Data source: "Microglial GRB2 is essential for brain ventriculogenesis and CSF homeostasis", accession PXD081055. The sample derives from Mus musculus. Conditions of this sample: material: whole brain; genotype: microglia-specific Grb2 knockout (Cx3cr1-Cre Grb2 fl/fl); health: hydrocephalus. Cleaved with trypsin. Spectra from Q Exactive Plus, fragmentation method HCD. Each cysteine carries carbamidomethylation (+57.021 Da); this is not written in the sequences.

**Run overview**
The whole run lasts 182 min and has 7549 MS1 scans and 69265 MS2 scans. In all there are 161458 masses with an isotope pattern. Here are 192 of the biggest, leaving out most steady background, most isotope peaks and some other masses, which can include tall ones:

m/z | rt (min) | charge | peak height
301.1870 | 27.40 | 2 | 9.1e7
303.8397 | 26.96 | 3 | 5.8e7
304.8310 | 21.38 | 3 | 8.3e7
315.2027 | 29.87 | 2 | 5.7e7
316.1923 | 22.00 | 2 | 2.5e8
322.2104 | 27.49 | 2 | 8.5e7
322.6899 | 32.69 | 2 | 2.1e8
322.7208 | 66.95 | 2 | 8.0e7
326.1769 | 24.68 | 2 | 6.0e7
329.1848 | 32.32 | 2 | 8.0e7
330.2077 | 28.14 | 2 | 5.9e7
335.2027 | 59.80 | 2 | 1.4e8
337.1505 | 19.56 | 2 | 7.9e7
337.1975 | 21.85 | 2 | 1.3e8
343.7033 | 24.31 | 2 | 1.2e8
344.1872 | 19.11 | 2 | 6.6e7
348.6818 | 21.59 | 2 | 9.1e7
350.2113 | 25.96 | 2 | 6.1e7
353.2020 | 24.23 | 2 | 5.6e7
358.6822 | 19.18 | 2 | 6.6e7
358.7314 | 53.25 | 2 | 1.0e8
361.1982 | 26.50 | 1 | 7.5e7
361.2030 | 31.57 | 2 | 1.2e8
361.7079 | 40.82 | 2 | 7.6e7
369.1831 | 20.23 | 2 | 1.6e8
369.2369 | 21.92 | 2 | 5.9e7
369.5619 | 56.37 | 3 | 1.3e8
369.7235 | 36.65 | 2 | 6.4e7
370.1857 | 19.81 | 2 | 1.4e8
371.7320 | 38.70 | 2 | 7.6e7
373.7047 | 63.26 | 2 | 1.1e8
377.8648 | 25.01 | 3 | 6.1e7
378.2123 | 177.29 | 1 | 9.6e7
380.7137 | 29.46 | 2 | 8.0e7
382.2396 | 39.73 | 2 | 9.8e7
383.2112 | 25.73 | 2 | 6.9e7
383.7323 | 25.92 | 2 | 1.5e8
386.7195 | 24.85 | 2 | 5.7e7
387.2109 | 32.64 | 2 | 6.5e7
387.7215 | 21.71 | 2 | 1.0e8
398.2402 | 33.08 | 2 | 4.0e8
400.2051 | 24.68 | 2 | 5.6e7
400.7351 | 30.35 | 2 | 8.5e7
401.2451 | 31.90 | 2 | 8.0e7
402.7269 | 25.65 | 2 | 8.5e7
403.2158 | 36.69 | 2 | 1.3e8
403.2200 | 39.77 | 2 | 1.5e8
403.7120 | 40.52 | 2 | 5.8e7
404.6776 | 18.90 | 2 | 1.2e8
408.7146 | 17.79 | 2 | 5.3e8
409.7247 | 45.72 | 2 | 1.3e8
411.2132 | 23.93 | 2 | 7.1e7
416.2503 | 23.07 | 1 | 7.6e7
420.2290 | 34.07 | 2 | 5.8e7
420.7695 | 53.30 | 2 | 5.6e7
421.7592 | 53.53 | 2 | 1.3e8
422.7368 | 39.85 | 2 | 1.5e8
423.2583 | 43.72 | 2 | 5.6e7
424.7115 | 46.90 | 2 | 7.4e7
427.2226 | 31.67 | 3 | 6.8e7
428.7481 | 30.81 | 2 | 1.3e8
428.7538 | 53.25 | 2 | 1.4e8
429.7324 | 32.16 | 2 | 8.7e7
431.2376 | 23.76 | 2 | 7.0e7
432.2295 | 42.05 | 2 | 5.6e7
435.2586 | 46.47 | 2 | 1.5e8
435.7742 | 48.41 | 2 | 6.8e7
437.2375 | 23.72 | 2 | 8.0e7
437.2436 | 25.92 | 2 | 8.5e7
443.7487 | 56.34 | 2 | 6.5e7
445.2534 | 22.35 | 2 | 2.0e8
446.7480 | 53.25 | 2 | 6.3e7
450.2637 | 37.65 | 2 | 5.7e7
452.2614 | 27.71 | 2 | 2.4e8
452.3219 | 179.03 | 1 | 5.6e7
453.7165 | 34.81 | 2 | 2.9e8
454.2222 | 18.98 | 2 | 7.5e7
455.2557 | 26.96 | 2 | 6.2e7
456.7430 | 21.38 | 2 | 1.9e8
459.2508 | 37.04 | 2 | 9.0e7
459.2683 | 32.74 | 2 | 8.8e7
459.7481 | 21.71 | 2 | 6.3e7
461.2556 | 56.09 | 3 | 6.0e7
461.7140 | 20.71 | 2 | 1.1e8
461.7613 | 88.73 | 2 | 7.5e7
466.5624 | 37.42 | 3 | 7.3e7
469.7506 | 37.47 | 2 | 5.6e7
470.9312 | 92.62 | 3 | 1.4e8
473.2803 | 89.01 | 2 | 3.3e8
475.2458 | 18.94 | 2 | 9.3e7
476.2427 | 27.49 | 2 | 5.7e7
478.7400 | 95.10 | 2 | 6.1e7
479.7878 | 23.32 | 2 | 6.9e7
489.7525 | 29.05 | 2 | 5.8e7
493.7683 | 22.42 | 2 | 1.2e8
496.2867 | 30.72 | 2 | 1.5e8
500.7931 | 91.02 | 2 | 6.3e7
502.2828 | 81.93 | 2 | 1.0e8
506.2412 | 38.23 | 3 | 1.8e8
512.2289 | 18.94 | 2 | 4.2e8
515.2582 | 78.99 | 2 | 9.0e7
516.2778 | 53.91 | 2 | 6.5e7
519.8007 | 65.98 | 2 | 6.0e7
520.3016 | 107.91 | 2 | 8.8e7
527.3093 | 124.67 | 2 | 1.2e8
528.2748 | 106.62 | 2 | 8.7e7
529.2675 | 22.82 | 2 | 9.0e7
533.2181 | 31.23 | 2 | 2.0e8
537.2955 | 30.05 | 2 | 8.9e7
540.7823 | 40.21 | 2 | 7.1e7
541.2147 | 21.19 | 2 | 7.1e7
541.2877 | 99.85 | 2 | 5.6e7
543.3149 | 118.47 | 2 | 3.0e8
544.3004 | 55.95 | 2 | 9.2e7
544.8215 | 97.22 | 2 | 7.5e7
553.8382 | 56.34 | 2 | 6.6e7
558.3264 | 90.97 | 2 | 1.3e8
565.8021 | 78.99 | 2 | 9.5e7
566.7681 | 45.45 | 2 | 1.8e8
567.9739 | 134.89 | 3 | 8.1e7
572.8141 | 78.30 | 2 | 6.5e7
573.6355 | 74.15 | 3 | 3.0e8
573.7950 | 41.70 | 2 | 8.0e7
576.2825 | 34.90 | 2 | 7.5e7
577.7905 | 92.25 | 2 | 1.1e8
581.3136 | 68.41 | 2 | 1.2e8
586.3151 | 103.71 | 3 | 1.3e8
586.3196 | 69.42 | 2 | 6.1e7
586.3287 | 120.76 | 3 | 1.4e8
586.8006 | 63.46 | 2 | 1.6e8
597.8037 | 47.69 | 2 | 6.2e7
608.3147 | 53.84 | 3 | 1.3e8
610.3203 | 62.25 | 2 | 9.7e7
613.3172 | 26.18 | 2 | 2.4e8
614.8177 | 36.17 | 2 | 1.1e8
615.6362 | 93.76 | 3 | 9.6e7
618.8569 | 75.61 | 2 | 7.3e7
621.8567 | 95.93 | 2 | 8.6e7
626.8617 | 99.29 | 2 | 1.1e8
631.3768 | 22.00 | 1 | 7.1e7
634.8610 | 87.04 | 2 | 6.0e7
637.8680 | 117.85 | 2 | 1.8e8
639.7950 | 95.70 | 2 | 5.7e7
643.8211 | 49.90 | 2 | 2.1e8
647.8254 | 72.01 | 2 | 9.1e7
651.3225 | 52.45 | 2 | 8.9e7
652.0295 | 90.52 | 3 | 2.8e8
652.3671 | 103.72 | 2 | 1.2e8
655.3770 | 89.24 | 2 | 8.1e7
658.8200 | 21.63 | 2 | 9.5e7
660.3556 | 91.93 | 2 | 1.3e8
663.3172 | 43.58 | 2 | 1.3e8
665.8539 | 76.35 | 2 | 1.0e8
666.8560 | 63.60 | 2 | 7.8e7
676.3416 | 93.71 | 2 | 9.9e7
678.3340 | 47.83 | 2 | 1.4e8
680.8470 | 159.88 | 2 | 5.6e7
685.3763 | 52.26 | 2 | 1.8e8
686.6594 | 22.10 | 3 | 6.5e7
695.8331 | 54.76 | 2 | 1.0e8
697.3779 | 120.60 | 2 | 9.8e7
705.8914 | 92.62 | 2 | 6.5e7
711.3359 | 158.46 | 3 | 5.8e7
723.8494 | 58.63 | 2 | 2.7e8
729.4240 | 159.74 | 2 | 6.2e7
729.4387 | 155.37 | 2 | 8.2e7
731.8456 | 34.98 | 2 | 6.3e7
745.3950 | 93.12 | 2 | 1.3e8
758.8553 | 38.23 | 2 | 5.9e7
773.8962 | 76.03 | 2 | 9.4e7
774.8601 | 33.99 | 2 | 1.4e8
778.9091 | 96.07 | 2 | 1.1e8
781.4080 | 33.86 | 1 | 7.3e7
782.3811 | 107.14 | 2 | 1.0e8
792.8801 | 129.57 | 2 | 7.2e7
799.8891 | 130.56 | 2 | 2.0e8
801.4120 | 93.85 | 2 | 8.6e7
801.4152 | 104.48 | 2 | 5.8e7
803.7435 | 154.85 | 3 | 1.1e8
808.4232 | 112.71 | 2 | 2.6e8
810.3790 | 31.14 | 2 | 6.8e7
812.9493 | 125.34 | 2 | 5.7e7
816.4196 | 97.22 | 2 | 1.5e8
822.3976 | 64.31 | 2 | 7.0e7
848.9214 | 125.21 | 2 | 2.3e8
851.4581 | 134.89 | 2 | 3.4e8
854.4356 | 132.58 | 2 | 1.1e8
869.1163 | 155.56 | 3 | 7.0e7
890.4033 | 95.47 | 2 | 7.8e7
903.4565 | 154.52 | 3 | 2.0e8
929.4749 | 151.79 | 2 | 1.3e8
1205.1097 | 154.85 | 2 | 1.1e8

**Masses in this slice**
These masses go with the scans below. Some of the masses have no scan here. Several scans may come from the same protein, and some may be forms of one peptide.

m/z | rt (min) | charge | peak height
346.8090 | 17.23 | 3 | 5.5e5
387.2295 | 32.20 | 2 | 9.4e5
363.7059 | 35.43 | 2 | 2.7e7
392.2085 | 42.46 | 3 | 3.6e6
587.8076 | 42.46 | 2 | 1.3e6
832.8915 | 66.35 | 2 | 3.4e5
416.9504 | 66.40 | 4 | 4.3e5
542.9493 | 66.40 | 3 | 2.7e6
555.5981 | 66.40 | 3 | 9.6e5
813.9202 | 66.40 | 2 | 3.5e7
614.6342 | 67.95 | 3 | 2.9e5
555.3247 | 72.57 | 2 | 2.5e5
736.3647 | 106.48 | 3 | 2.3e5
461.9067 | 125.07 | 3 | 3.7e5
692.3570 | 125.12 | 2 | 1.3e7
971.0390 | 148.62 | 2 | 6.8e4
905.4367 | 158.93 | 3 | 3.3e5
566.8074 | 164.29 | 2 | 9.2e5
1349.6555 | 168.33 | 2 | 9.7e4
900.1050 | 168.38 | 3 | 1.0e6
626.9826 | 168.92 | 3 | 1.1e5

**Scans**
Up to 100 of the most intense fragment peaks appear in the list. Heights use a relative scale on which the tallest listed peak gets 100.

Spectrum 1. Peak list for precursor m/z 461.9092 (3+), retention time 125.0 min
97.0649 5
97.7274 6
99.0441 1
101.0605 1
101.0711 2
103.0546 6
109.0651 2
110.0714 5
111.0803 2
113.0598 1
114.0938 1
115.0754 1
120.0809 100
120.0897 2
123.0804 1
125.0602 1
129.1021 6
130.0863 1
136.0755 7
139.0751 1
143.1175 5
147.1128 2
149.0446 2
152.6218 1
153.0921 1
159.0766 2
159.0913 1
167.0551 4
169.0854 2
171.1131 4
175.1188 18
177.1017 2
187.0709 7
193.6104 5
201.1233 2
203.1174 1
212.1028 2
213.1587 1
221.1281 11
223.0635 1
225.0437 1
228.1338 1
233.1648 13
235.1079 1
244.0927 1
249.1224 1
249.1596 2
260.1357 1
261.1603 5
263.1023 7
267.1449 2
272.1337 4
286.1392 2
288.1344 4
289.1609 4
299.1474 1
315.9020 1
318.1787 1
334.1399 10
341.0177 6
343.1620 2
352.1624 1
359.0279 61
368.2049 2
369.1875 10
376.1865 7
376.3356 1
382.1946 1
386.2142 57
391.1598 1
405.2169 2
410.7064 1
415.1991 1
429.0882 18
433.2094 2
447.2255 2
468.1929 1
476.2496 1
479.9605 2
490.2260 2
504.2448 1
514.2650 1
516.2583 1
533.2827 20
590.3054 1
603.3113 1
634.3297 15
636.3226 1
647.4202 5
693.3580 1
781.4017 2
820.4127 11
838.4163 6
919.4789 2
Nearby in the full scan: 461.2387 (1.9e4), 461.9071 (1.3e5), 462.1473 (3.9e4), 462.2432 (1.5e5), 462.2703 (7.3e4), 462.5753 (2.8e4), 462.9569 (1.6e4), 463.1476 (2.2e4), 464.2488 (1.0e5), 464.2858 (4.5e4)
Peptide matches:
1. IFDAVGFTFPNR - probable
Peak assignments: {"120.0809": "imm(F)", "386.2142": "y3", "533.2827": "y4", "175.1188": "y1", "634.3297": "y5", "233.1648": "a2", "820.4127": "y7-H2O", "221.1281": "FT-CO internal", "334.1399": "FDA internal", "369.1875": "y3-NH3", "376.1865": "b3", "263.1023": "FD internal", "187.0709": "DA internal", "838.4163": "y7", "193.6104": "y3++", "143.1175": "AV-CO internal", "261.1603": "b2", "289.1609": "y2", "272.1337": "y2-NH3", "171.1131": "AV internal", "159.0766": "DA-CO internal", "447.2255": "b4", "212.1028": "PN internal", "368.2049": "y3-H2O", "433.2094": "FDAV internal", "267.1449": "y4++", "781.4017": "y6", "286.1392": "DAV internal", "919.4789": "y8-H2O", "343.1620": "DAVG internal", "228.1338": "AVG internal", "603.3113": "b6", "516.2583": "y4-NH3", "249.1224": "FT internal", "235.1079": "FD-CO internal", "410.7064": "y7-H2O++", "382.1946": "y6-H2O++"}

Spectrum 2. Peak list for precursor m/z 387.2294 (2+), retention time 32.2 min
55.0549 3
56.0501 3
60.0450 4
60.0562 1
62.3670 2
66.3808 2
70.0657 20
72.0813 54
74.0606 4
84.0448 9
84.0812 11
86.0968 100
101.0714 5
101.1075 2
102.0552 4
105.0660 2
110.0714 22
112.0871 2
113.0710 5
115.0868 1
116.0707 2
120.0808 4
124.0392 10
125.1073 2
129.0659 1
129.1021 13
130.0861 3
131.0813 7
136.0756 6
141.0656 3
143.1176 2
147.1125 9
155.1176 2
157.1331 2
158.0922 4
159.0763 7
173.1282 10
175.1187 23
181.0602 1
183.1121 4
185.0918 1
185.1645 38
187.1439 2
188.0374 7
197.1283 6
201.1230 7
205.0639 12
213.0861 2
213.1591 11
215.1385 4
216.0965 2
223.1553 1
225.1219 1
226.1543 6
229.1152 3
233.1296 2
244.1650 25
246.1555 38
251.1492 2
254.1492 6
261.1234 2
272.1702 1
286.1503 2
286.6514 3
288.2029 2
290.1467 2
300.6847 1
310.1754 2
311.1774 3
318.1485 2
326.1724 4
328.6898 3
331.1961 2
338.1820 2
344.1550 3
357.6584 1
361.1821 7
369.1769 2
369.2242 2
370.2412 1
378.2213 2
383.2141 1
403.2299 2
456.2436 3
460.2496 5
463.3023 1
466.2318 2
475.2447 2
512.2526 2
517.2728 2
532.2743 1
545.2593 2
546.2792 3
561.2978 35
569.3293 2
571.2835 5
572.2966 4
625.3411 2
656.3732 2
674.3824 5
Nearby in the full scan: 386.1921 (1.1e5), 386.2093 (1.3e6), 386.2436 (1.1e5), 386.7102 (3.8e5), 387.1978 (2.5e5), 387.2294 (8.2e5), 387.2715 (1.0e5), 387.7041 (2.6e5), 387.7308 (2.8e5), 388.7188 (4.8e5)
Peptide matches:
1. VLTVDAR - probable
2. VITVDAR - outside chance
Peak assignments (best match): {"86.0968": "imm(L/I)", "72.0813": "imm(V)", "185.1645": "a2", "246.1555": "y2", "561.2978": "y5", "175.1187": "y1", "213.1591": "b2", "173.1282": "TV-CO internal", "201.1230": "TV internal", "361.1821": "y3", "197.1283": "LT-H2O internal", "674.3824": "y6", "460.2496": "y4", "183.1121": "TV-H2O internal", "74.0606": "imm(T)", "215.1385": "LT internal", "158.0922": "y1-NH3", "328.6898": "y6-H2O++", "344.1550": "y3-NH3", "187.1439": "LT-CO internal", "656.3732": "y6-H2O", "378.2213": "p-H2O++", "112.0871": "imm(R-NH3)"}

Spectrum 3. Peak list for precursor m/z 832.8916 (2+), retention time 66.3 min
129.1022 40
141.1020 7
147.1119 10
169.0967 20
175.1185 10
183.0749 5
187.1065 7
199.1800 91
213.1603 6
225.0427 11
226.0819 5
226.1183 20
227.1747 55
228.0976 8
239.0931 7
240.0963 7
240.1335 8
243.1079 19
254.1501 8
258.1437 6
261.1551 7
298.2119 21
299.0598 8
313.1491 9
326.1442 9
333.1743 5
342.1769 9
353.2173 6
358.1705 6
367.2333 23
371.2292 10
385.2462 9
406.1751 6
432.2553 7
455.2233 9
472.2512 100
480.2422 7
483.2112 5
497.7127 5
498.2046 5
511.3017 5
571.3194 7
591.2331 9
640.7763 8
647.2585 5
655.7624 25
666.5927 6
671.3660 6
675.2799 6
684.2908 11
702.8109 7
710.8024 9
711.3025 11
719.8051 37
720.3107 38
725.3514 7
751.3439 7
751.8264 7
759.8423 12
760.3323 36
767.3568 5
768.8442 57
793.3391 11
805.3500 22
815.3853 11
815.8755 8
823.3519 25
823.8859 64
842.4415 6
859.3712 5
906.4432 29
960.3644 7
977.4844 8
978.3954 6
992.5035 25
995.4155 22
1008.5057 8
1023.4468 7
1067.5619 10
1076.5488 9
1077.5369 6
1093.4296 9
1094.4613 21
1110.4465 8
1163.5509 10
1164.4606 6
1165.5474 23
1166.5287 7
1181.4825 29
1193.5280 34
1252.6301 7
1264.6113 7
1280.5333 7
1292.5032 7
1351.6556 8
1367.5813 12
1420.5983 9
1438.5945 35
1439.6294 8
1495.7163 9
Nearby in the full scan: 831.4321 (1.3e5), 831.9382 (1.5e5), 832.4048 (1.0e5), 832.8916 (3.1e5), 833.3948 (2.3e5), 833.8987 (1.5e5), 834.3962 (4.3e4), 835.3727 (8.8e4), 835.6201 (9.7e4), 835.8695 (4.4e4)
Peptide matches:
1. LIASVADDEAAVPNNK plus a calcium ion in place of two protons (+37.947 Da), site not determined - probable
Peak assignments: {"472.2512": "y4", "199.1800": "a2", "823.8859": "p-H2O++", "227.1747": "b2", "129.1022": "y1-H2O", "720.3107": "y14++ isotope", "719.8051": "y14++", "1438.5945": "y14", "1193.5280": "b12", "1181.4825": "y11", "823.3519": "b8", "367.2333": "b4-H2O", "1165.5474": "a12", "995.4155": "y9", "805.3500": "b8-H2O", "298.2119": "b3", "1094.4613": "b11", "169.0967": "SV-H2O internal", "1367.5813": "y13", "684.2908": "y13++", "711.3025": "y14-NH3++", "371.2292": "IASV internal", "147.1119": "y1", "455.2233": "y4-NH3", "1420.5983": "y14-H2O", "385.2462": "b4", "1093.4296": "y10-NH3", "710.8024": "y14-H2O++", "326.1442": "PNN internal", "591.2331": "y11++", "240.1335": "ASV-H2O internal", "1110.4465": "y10", "640.7763": "y12++", "1280.5333": "y12", "571.3194": "y5", "261.1551": "y2", "1023.4468": "b10", "187.1065": "SV internal", "1164.4606": "y11-NH3", "842.4415": "y8", "258.1437": "ASV internal", "978.3954": "y9-NH3", "358.1705": "y3-NH3", "675.2799": "y13-H2O++", "767.3568": "y15-H2O++", "498.2046": "y9++"}

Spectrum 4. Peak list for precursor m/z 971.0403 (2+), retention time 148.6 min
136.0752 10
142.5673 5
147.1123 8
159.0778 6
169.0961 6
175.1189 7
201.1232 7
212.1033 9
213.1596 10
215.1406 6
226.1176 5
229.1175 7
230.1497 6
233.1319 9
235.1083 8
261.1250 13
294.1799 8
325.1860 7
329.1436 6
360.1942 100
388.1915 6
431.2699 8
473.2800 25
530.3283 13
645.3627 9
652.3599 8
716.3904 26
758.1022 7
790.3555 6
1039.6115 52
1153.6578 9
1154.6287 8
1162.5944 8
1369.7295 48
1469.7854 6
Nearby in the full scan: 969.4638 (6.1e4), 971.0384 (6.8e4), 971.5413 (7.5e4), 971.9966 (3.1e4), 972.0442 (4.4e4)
Peptide matches:
1. IVM(ox)LVSENPLLADAAALGK - secure
Peak assignments: {"360.1942": "b3", "1039.6115": "y11", "1369.7295": "y14", "716.3904": "y8", "473.2800": "b4", "530.3283": "y6", "261.1250": "M(ox)L internal", "213.1596": "b2", "212.1033": "NP internal", "1153.6578": "y12", "233.1319": "M(ox)L-CO internal", "147.1123": "y1", "325.1860": "NPL internal", "329.1436": "ADAA internal"}

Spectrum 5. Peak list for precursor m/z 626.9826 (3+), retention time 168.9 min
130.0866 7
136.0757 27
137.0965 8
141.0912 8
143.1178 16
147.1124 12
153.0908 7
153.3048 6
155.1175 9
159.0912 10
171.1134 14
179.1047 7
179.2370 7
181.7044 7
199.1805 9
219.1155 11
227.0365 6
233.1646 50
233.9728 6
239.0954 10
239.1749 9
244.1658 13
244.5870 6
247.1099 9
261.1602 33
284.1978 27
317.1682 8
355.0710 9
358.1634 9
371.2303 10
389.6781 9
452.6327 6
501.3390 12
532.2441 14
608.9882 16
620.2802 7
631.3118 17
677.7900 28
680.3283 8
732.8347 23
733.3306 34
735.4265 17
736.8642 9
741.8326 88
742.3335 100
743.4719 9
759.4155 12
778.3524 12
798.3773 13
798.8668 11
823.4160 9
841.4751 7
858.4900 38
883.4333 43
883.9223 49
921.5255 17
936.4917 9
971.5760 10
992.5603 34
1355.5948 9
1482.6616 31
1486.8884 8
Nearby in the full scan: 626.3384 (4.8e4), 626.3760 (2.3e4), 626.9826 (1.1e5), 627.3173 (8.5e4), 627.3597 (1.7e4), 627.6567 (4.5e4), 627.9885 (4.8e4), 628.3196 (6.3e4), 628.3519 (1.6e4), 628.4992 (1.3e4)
Peptide matches:
1. LGLIPEEFFQFLYPK and a calcium ion in place of two protons (+37.947 Da), position not fixed by the fragments - uncertain
Peak assignments: {"742.3335": "y11++ isotope", "741.8326": "y11++", "883.4333": "y14++", "733.3306": "y11-NH3++", "1482.6616": "y11", "284.1978": "b3", "136.0757": "imm(Y)", "732.8347": "y11-H2O++", "143.1178": "a2", "171.1134": "b2", "798.3773": "y12++", "244.1658": "y2", "147.1124": "y1", "130.0866": "y1-NH3"}

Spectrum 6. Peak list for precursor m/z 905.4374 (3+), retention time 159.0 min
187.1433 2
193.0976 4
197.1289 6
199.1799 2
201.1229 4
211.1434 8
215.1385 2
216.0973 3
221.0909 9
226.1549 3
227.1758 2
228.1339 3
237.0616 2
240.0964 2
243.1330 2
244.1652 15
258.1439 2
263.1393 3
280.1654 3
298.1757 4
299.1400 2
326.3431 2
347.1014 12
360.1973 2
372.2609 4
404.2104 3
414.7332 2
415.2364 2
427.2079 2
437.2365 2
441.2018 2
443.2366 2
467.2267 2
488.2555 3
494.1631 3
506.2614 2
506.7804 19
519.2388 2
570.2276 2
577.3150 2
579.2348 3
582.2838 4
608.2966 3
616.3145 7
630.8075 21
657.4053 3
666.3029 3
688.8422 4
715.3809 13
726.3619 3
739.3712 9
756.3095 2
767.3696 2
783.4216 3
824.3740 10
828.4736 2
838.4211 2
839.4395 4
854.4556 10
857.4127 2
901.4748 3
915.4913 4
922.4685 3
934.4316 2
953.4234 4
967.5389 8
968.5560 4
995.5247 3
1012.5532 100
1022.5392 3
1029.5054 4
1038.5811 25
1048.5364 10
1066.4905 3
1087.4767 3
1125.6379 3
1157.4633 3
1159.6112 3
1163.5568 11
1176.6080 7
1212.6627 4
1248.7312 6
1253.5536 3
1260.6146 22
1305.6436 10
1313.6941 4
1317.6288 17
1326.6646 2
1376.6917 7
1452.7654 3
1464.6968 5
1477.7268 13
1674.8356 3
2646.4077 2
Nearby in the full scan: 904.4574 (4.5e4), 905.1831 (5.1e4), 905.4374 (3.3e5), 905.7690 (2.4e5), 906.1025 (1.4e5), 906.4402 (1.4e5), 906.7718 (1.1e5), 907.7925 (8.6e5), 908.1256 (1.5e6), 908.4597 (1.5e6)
Peptide matches:
1. DACFTSLM(ox)NTLMTSLPSLVQQQGR - probable
Peak assignments: {"1012.5532": "y9", "506.7804": "y9++", "715.3809": "y6", "347.1014": "b3", "616.3145": "y5", "915.4913": "y8", "1212.6627": "y11", "1313.6941": "y12", "298.1757": "SLP internal", "488.2555": "y4", "1125.6379": "y10", "995.5247": "y9-NH3", "1157.4633": "b10", "280.1654": "SLP-H2O internal", "494.1631": "b4", "360.1973": "y3", "828.4736": "y7", "414.7332": "y7++"}

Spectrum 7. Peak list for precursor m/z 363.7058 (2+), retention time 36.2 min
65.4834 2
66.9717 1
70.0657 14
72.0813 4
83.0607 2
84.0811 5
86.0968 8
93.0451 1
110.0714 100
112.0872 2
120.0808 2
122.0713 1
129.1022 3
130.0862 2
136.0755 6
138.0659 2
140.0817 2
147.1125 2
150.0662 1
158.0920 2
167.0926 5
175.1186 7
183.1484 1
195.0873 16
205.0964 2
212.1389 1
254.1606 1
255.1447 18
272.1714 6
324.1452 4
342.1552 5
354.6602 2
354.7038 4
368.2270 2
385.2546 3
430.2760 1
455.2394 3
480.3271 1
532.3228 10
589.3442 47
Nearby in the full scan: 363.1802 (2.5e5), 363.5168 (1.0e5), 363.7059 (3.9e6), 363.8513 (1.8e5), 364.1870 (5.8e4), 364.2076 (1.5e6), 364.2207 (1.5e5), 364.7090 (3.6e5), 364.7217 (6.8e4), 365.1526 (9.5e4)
Peptide matches: not identified

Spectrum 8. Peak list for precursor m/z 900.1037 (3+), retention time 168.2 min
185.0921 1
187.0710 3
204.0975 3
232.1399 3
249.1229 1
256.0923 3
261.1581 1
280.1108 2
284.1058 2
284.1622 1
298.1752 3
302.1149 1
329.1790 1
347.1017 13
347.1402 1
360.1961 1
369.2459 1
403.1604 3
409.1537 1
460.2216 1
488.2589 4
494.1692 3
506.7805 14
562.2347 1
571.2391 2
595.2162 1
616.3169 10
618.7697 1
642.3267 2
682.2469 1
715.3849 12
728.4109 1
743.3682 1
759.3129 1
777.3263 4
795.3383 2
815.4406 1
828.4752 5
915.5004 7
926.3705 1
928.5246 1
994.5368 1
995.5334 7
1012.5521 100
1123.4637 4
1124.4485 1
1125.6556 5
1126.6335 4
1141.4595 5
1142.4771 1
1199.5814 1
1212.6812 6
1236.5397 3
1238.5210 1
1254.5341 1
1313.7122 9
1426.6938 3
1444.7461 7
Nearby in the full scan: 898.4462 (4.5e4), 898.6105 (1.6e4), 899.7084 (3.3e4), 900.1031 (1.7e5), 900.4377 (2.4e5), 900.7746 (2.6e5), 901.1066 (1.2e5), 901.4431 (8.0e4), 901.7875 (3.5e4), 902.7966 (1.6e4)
Compared with scan 6, this peptide measures about 16.00 Da lighter. The peaks in common include that scan's y6, y7, y8, y9, y9++, y10, y11 and y12. Shifted by that mass: that scan's b10 to 1141.4595.
Peptide matches:
1. DACFTSLMNTLMTSLPSLVQQQGR - secure
Peak assignments: {"1012.5521": "y9", "506.7805": "y9++", "347.1017": "b3", "715.3849": "y6", "616.3169": "y5", "1313.7122": "y12", "915.5004": "y8", "1444.7461": "y13", "995.5334": "y9-NH3", "1212.6812": "y11", "828.4752": "y7", "1125.6556": "y10", "1141.4595": "b10", "777.3263": "b7-H2O", "488.2589": "y4", "1123.4637": "b10-H2O", "298.1752": "SLP internal", "187.0710": "b2", "232.1399": "y2", "494.1692": "b4", "1236.5397": "b11-H2O", "795.3383": "b7", "595.2162": "b5", "1124.4485": "b10-NH3", "360.1961": "y3", "409.1537": "CFT internal", "347.1402": "MNT internal", "682.2469": "b6", "249.1229": "FT internal", "1254.5341": "b11", "994.5368": "y9-H2O", "185.0921": "PS internal", "329.1790": "NTL internal", "926.3705": "b8", "460.2216": "LMNT internal"}

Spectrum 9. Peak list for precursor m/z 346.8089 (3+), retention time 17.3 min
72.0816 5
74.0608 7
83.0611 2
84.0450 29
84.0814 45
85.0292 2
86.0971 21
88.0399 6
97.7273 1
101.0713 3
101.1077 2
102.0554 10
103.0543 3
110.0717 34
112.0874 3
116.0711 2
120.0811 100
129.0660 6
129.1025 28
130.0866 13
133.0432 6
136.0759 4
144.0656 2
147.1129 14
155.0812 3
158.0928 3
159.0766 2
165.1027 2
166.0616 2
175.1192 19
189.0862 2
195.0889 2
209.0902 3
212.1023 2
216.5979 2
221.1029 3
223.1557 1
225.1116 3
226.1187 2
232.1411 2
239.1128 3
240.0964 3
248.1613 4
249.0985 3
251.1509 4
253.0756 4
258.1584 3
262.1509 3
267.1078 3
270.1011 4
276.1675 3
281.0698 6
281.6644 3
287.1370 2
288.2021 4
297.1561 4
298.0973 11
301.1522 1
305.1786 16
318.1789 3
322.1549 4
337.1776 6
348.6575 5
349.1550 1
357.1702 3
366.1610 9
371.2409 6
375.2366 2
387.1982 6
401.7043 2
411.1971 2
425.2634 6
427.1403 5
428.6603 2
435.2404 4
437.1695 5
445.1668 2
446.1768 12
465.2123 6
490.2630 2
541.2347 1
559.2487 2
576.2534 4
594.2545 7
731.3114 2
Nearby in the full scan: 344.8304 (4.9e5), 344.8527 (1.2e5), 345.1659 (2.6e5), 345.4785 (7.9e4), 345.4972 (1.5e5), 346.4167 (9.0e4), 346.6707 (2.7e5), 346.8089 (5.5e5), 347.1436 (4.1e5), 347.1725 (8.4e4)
Peptide matches:
1. FCHECGTK - secure
Peak assignments: {"120.0811": "imm(F)", "84.0814": "imm(K-NH3)", "110.0717": "imm(H)", "84.0450": "imm(E-H2O)", "129.1025": "y1-H2O", "305.1786": "y3", "147.1129": "y1", "130.0866": "y1-NH3", "446.1768": "y7++", "298.0973": "CH internal", "102.0554": "imm(E)", "366.1610": "y6++", "594.2545": "y5", "74.0608": "y1++", "133.0432": "imm(C(cam))", "465.2123": "y4", "437.1695": "y7-H2O++", "427.1403": "CHE internal", "576.2534": "y5-H2O", "248.1613": "y2", "270.1011": "CH-CO internal", "249.0985": "HE-H2O internal", "267.1078": "HE internal", "239.1128": "HE-CO internal", "159.0766": "GT internal", "101.1077": "imm(K)", "116.0711": "y2-NH3++", "731.3114": "y6", "445.1668": "b3"}

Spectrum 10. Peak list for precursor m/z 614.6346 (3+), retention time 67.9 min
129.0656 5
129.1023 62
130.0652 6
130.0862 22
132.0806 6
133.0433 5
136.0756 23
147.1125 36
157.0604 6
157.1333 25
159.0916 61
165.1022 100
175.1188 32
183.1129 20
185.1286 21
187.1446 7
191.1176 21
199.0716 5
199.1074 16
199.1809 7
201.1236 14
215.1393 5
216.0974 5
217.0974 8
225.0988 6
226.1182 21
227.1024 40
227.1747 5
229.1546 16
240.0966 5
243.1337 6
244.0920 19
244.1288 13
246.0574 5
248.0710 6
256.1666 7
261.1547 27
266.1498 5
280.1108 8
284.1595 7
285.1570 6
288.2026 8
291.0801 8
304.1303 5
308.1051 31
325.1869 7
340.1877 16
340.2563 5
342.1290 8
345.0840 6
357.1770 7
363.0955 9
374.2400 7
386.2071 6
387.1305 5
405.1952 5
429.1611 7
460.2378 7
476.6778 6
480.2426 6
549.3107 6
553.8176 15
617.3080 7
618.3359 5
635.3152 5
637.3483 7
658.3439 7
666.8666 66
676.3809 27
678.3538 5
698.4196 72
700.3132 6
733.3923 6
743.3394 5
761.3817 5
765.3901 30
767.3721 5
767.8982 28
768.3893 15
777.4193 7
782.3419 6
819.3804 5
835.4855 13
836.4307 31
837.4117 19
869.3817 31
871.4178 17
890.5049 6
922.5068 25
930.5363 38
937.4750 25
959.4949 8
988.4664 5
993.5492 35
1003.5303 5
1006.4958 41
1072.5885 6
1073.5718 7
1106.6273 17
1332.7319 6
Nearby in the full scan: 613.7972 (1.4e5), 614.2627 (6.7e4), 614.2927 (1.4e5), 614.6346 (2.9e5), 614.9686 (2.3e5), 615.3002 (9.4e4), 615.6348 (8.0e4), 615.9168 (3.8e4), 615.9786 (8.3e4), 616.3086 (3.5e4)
Peptide matches:
1. FCSDPELASHPQVLNK - secure
Peak assignments: {"698.4196": "y6", "666.8666": "y12++", "129.1023": "y1-H2O", "147.1125": "y1", "993.5492": "y9", "308.1051": "b2", "767.8982": "y14++", "261.1547": "y2", "922.5068": "y8", "130.0862": "y1-NH3", "1106.6273": "y10", "340.1877": "PEL internal", "553.8176": "y10++", "244.1288": "y2-NH3", "835.4855": "y7", "363.0955": "CSD internal", "342.1290": "DPE internal", "280.1108": "a2", "429.1611": "SDPE internal", "325.1869": "PQV internal", "658.3439": "y12-NH3++", "374.2400": "y3", "1332.7319": "y12", "345.0840": "CSD-H2O internal", "635.3152": "PELASH internal", "618.3359": "y11++", "133.0433": "imm(C(cam))"}

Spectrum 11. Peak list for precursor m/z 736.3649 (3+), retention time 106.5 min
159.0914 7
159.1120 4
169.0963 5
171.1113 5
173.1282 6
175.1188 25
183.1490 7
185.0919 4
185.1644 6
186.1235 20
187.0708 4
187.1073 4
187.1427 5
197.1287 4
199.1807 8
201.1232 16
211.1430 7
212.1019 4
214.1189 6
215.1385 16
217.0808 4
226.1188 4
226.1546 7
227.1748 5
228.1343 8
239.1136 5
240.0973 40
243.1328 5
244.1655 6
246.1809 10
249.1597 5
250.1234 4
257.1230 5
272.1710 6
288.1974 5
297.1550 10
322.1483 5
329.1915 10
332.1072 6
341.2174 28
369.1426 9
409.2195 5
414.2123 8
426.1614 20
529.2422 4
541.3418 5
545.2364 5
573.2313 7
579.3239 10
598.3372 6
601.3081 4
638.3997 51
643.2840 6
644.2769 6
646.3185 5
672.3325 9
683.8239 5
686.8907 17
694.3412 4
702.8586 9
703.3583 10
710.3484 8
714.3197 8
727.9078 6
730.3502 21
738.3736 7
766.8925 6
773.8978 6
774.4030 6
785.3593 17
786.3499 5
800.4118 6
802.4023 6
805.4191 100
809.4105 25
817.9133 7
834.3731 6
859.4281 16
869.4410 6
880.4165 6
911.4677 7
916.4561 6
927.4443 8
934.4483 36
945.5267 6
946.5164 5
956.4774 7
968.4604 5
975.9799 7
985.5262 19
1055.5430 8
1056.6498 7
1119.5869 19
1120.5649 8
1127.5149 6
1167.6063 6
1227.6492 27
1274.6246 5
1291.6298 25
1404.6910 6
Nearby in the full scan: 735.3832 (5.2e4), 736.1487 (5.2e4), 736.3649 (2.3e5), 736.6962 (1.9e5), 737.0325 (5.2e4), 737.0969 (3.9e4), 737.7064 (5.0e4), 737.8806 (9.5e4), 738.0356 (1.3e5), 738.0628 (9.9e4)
Peptide matches:
1. QQEGFAAALGDGKEPEGIFSR - secure
Peak assignments: {"805.4191": "y7", "240.0973": "b2-NH3", "934.4483": "y8", "175.1188": "y1", "1291.6298": "y12", "809.4105": "y16++", "730.3502": "p-H2O+++", "426.1614": "b4-NH3", "186.1235": "GK internal", "1119.5869": "y10", "785.3593": "b8-H2O", "703.3583": "y13++ isotope", "579.3239": "y5", "702.8586": "y13++", "369.1426": "b3-NH3", "714.3197": "b7-H2O", "975.9799": "y19++", "911.4677": "y18++", "738.3736": "y14++", "573.2313": "b5-NH3", "1127.5149": "b12-H2O", "916.4561": "b9", "643.2840": "b6-H2O", "774.4030": "y15++ isotope", "214.1189": "AAA internal", "834.3731": "b17-H2O++", "644.2769": "b6-NH3", "1404.6910": "y13", "800.4118": "y16-H2O++", "773.8978": "y15++", "257.1230": "b2", "786.3499": "b8-NH3", "239.1136": "b2-H2O", "646.3185": "y12++", "171.1113": "LG internal", "409.2195": "y3", "694.3412": "y13-NH3++", "187.0708": "EG internal"}

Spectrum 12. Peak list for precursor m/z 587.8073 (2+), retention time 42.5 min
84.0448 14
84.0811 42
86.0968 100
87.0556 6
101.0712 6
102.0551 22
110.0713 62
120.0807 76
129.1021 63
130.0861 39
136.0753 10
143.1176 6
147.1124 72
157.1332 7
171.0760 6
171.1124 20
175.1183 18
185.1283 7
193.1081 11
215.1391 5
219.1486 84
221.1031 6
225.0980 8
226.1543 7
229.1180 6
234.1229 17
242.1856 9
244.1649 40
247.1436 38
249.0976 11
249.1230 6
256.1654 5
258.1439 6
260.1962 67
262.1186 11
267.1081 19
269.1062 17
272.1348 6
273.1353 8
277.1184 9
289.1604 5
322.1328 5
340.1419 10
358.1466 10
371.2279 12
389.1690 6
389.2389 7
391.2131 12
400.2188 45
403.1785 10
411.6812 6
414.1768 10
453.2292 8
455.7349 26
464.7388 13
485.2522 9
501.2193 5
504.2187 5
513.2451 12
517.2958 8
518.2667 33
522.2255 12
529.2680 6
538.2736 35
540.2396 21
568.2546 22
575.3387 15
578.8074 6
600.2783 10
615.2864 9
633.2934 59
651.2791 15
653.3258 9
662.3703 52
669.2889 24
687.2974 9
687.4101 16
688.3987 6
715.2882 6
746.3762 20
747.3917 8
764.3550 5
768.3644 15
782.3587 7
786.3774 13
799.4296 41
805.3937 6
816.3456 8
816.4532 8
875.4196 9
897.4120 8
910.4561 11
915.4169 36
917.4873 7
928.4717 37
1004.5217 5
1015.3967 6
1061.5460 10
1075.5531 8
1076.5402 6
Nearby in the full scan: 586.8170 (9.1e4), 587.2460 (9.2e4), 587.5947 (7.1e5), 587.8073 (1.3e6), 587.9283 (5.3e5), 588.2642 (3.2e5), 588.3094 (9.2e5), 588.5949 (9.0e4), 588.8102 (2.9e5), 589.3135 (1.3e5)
Peptide matches:
1. VFEHSSVELK - secure
Peak assignments: {"86.0968": "imm(L/I)", "219.1486": "a2", "120.0807": "imm(F)", "147.1124": "y1", "260.1962": "y2", "129.1021": "y1-H2O", "110.0713": "imm(H)", "662.3703": "y6", "400.2188": "y7++", "84.0811": "imm(K-NH3)", "799.4296": "y7", "130.0861": "y1-NH3", "247.1436": "b2", "928.4717": "y8", "915.4169": "b8", "538.2736": "y9++", "455.7349": "y8-H2O++", "102.0551": "imm(E)", "267.1081": "EH internal", "768.3644": "b7-H2O", "575.3387": "y5", "84.0448": "imm(E-H2O)", "464.7388": "y8++", "786.3774": "b7", "391.2131": "y7-H2O++", "371.2279": "y3-H2O", "513.2451": "b4", "249.0976": "EH-H2O internal", "910.4561": "y8-H2O", "414.1768": "FEH internal", "600.2783": "b5", "403.1785": "SSVE internal", "485.2522": "a4", "277.1184": "FE internal", "242.1856": "y2-H2O", "897.4120": "b8-H2O", "225.0980": "HS internal", "389.2389": "y3", "229.1180": "VE internal", "578.8074": "p-H2O++", "249.1230": "FE-CO internal", "529.2680": "y9-H2O++"}
Probable co-eluting peptide: HMALDM(ox)GNEIDTQNR (3+, m/z 587.60): y1 175.1183, b2 269.1062, y2 289.1604, b3 340.1419, b4 453.2292, y4 518.2667, b5 568.2546, y5 633.2934, b6 715.2882, y6 746.3762, y7 875.4196, b9 1015.3967

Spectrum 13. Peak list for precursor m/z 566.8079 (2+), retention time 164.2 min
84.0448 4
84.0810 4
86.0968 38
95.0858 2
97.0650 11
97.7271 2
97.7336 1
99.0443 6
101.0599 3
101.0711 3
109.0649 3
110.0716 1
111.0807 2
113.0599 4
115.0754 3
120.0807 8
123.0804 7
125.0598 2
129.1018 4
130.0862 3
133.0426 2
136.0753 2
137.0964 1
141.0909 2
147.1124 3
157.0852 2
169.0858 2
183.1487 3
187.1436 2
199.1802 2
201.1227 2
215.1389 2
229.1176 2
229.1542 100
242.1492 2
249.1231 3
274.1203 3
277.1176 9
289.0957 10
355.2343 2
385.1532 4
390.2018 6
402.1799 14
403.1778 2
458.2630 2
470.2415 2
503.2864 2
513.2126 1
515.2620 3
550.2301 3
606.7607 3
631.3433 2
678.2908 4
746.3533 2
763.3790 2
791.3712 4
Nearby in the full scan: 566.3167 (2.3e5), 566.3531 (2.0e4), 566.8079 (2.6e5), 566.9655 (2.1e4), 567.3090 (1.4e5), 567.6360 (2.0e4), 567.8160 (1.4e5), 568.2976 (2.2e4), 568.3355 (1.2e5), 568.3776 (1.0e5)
Peptide matches:
1. FELCQLLPL - secure
Peak assignments: {"229.1542": "y2", "86.0968": "imm(L/I)", "402.1799": "LCQ internal", "289.0957": "CQ internal", "277.1176": "b2", "120.0807": "imm(F)", "390.2018": "b3", "678.2908": "b5", "84.0448": "imm(E-H2O)", "791.3712": "b6", "274.1203": "LC internal", "550.2301": "b4", "249.1231": "a2", "515.2620": "LCQL internal", "101.0711": "imm(Q)", "242.1492": "QL internal", "133.0426": "imm(C(cam))", "763.3790": "a6", "355.2343": "QLL internal"}

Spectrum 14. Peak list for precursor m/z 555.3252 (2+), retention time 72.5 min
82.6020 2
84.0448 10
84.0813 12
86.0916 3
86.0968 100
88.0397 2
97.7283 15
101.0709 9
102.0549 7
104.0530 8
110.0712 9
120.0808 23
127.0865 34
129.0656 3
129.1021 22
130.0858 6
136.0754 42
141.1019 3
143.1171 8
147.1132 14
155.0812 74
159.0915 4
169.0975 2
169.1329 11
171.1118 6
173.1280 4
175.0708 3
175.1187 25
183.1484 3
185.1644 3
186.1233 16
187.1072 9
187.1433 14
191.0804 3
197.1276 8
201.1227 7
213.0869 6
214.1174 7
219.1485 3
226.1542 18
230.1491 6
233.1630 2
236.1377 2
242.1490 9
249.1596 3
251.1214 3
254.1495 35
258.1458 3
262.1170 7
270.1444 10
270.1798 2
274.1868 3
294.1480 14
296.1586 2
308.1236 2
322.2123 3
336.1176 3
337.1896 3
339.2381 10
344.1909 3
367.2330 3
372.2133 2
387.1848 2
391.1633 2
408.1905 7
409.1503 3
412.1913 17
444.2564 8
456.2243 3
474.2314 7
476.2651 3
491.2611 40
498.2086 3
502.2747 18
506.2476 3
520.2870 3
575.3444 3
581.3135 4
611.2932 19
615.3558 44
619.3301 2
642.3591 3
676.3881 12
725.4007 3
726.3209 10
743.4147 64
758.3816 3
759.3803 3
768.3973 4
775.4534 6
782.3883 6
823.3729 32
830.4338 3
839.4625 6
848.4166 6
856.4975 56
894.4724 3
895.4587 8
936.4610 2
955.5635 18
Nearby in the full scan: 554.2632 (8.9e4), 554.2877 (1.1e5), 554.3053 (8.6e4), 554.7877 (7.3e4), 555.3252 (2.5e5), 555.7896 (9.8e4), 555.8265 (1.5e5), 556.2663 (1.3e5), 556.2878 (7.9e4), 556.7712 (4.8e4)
Peptide matches:
1. GPVLQLNNVR - secure
Peak assignments: {"86.0968": "imm(L/I)", "155.0812": "b2", "743.4147": "y6", "856.4975": "y7", "615.3558": "y5", "254.1495": "b3", "127.0865": "a2", "175.1187": "y1", "226.1542": "a3", "502.2747": "y4", "955.5635": "y8", "186.1233": "NV-CO internal", "169.1329": "PV-CO internal", "339.2381": "a4", "84.0448": "imm(Q-NH3)", "101.0709": "imm(Q)", "242.1490": "LQ internal", "197.1276": "PV internal", "214.1174": "NV internal", "367.2330": "b4", "274.1868": "y2", "372.2133": "y6++", "236.1377": "b3-H2O"}

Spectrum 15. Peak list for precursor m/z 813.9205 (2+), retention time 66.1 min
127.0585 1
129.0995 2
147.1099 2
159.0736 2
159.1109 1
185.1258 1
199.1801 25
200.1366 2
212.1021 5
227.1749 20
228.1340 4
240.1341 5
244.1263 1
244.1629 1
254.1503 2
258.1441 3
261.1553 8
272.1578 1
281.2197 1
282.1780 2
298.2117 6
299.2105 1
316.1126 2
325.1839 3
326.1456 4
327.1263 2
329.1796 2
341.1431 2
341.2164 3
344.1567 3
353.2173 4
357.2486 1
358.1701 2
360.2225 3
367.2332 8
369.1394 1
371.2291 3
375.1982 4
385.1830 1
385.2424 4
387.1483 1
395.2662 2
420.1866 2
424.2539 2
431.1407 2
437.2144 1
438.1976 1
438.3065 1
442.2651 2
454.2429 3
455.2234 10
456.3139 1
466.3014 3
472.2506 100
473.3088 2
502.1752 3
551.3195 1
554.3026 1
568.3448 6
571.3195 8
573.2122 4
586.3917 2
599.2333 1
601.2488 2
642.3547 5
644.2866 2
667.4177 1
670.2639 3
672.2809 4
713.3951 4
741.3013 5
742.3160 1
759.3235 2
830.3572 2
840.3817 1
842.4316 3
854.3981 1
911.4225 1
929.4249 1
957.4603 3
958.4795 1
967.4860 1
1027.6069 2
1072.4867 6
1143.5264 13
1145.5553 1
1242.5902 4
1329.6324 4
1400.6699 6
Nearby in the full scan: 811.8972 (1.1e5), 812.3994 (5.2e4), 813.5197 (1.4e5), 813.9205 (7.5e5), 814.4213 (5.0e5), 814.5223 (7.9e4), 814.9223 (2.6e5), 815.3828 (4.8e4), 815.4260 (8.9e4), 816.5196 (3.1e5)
Relative to scan 3, the neutral mass is about 37.94 Da lighter. Shared peaks include scan 3's b2, b3, b4, y1, y2, y4, y5 and y8. Shifted by that mass: scan 3's y9 to 957.4603, y10 to 1072.4867, y11 to 1143.5264, y12 to 1242.5902, y13 to 1329.6324.
Peptide matches:
1. LIASVADDEAAVPNNK - secure
Peak assignments: {"472.2506": "y4", "199.1801": "a2", "227.1749": "b2", "1143.5264": "y11", "455.2234": "y4-NH3", "367.2332": "b4-H2O", "571.3195": "y5", "261.1553": "y2", "1072.4867": "y10", "298.2117": "b3", "1400.6699": "y14", "240.1341": "ASV-H2O internal", "642.3547": "y6", "212.1021": "PN internal", "326.1456": "PNN internal", "1329.6324": "y13", "375.1982": "y3", "1242.5902": "y12", "713.3951": "y7", "385.2424": "b4", "466.3014": "b5-H2O", "842.4316": "y8", "258.1441": "ASV internal", "957.4603": "y9", "454.2429": "y4-H2O", "371.2291": "IASV internal", "254.1503": "IAS-H2O internal", "329.1796": "ASVA internal", "431.1407": "ADDE internal", "147.1099": "y1", "358.1701": "y3-NH3", "316.1126": "DEA internal", "357.2486": "a4", "387.1483": "DEAA internal", "244.1263": "y2-NH3", "272.1578": "IAS internal"}

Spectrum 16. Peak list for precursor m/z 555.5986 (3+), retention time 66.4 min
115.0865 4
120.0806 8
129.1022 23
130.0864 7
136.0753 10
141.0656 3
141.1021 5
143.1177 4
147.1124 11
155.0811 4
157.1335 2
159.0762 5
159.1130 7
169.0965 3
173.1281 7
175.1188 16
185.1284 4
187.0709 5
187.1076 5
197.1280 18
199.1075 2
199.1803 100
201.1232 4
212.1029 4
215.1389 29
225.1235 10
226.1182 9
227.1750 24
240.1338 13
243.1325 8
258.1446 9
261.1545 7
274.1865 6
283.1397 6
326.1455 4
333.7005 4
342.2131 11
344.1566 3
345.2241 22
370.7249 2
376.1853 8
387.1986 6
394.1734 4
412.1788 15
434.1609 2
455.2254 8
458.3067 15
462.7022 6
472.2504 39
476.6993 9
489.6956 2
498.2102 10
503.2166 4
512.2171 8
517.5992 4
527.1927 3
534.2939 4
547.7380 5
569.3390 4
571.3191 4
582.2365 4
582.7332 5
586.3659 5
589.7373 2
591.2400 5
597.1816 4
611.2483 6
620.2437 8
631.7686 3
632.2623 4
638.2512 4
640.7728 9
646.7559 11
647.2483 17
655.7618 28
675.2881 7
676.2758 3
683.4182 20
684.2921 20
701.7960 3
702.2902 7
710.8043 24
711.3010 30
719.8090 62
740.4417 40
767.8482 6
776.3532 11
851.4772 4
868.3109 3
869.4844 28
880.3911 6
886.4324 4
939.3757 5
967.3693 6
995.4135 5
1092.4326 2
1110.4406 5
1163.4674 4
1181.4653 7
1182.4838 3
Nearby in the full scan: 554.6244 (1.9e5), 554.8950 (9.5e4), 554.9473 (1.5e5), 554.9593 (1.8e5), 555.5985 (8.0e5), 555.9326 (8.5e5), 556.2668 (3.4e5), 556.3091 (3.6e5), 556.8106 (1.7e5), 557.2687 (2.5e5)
Same neutral mass as scan 3, at another charge and at about the same time. A modification may sit on another residue here, which would move the fragments between the two sites. Shared peaks include scan 3's y9, y9++, y10, y11, y11++, y12++, y13++ and y14++.
Peptide matches:
1. LIASVADDEAAVPNNK plus a calcium ion in place of two protons (+37.947 Da), site not determined - probable
Peak assignments: {"199.1803": "a2", "719.8090": "y14++", "472.2504": "y4", "711.3010": "y14-NH3++", "710.8043": "y14-H2O++", "227.1750": "b2", "129.1022": "y1-H2O", "684.2921": "y13++", "197.1280": "VP internal", "240.1338": "ASV-H2O internal", "147.1124": "y1", "776.3532": "y15++", "498.2102": "y9++", "640.7728": "y12++", "258.1446": "ASV internal", "455.2254": "y4-NH3", "130.0864": "y1-NH3", "261.1545": "y2", "675.2881": "y13-H2O++", "159.1130": "SV-CO internal", "1181.4653": "y11", "880.3911": "y8", "767.8482": "y15-NH3++", "187.0709": "AD internal", "187.1076": "SV internal", "582.7332": "y11-NH3++", "1110.4406": "y10", "591.2400": "y11++", "159.0762": "AS internal", "995.4135": "y9", "326.1455": "PNN internal", "1163.4674": "y11-H2O", "571.3191": "y5", "185.1284": "IA internal", "632.2623": "y12-NH3++", "212.1029": "PN internal", "582.2365": "y11-H2O++", "141.0656": "AS-H2O internal", "631.7686": "y12-H2O++", "169.0965": "SV-H2O internal", "157.1335": "IA-CO internal", "489.6956": "y9-NH3++", "1092.4326": "y10-H2O"}

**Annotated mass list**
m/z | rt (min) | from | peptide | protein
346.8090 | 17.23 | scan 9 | FCHECGTK | Zc2hc1a
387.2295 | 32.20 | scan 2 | VLTVDAR | Abhd11
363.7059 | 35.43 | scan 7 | no label | -
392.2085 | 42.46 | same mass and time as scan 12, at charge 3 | VFEHSSVELK | Esd
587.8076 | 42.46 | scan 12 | VFEHSSVELK | Esd
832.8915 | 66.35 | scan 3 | LIASVADDEAAVPNNK with a calcium ion in place of two protons (+37.947 Da) (unlocalised) | Ldhb
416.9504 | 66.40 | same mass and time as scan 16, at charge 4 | LIASVADDEAAVPNNK and a calcium ion in place of two protons (+37.947 Da), position not fixed by the fragments | Ldhb
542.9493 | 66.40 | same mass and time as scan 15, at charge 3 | LIASVADDEAAVPNNK | Ldhb
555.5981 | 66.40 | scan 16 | LIASVADDEAAVPNNK with a calcium ion in place of two protons (+37.947 Da) (unlocalised) | Ldhb
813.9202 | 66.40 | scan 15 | LIASVADDEAAVPNNK | Ldhb
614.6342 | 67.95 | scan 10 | FCSDPELASHPQVLNK | Ncdn
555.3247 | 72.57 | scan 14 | GPVLQLNNVR | Mcam
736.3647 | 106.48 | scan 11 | QQEGFAAALGDGKEPEGIFSR | Mrpl20
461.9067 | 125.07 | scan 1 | IFDAVGFTFPNR | Ncdn
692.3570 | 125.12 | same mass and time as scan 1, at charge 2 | IFDAVGFTFPNR | Ncdn
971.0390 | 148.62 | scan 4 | IVM(ox)LVSENPLLADAAALGK | Ankmy2
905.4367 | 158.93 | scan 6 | DACFTSLM(ox)NTLMTSLPSLVQQQGR | Ncdn
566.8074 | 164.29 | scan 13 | FELCQLLPL | Ncdn
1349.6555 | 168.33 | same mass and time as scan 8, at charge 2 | DACFTSLMNTLMTSLPSLVQQQGR | Ncdn
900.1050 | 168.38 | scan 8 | DACFTSLMNTLMTSLPSLVQQQGR | Ncdn
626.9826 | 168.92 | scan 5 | LGLIPEEFFQFLYPK with a calcium ion in place of two protons (+37.947 Da); the site is not settled (only a guess) | Atp5pb, if the peptide is right

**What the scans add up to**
- Scans 1, 6, 8, 10 and 13: 4 peptides of Neurochondrin (Ncdn, Q9Z0E0). These scans cover residues 76-87, 114-129, 238-246 and 539-562 of its 729 residues.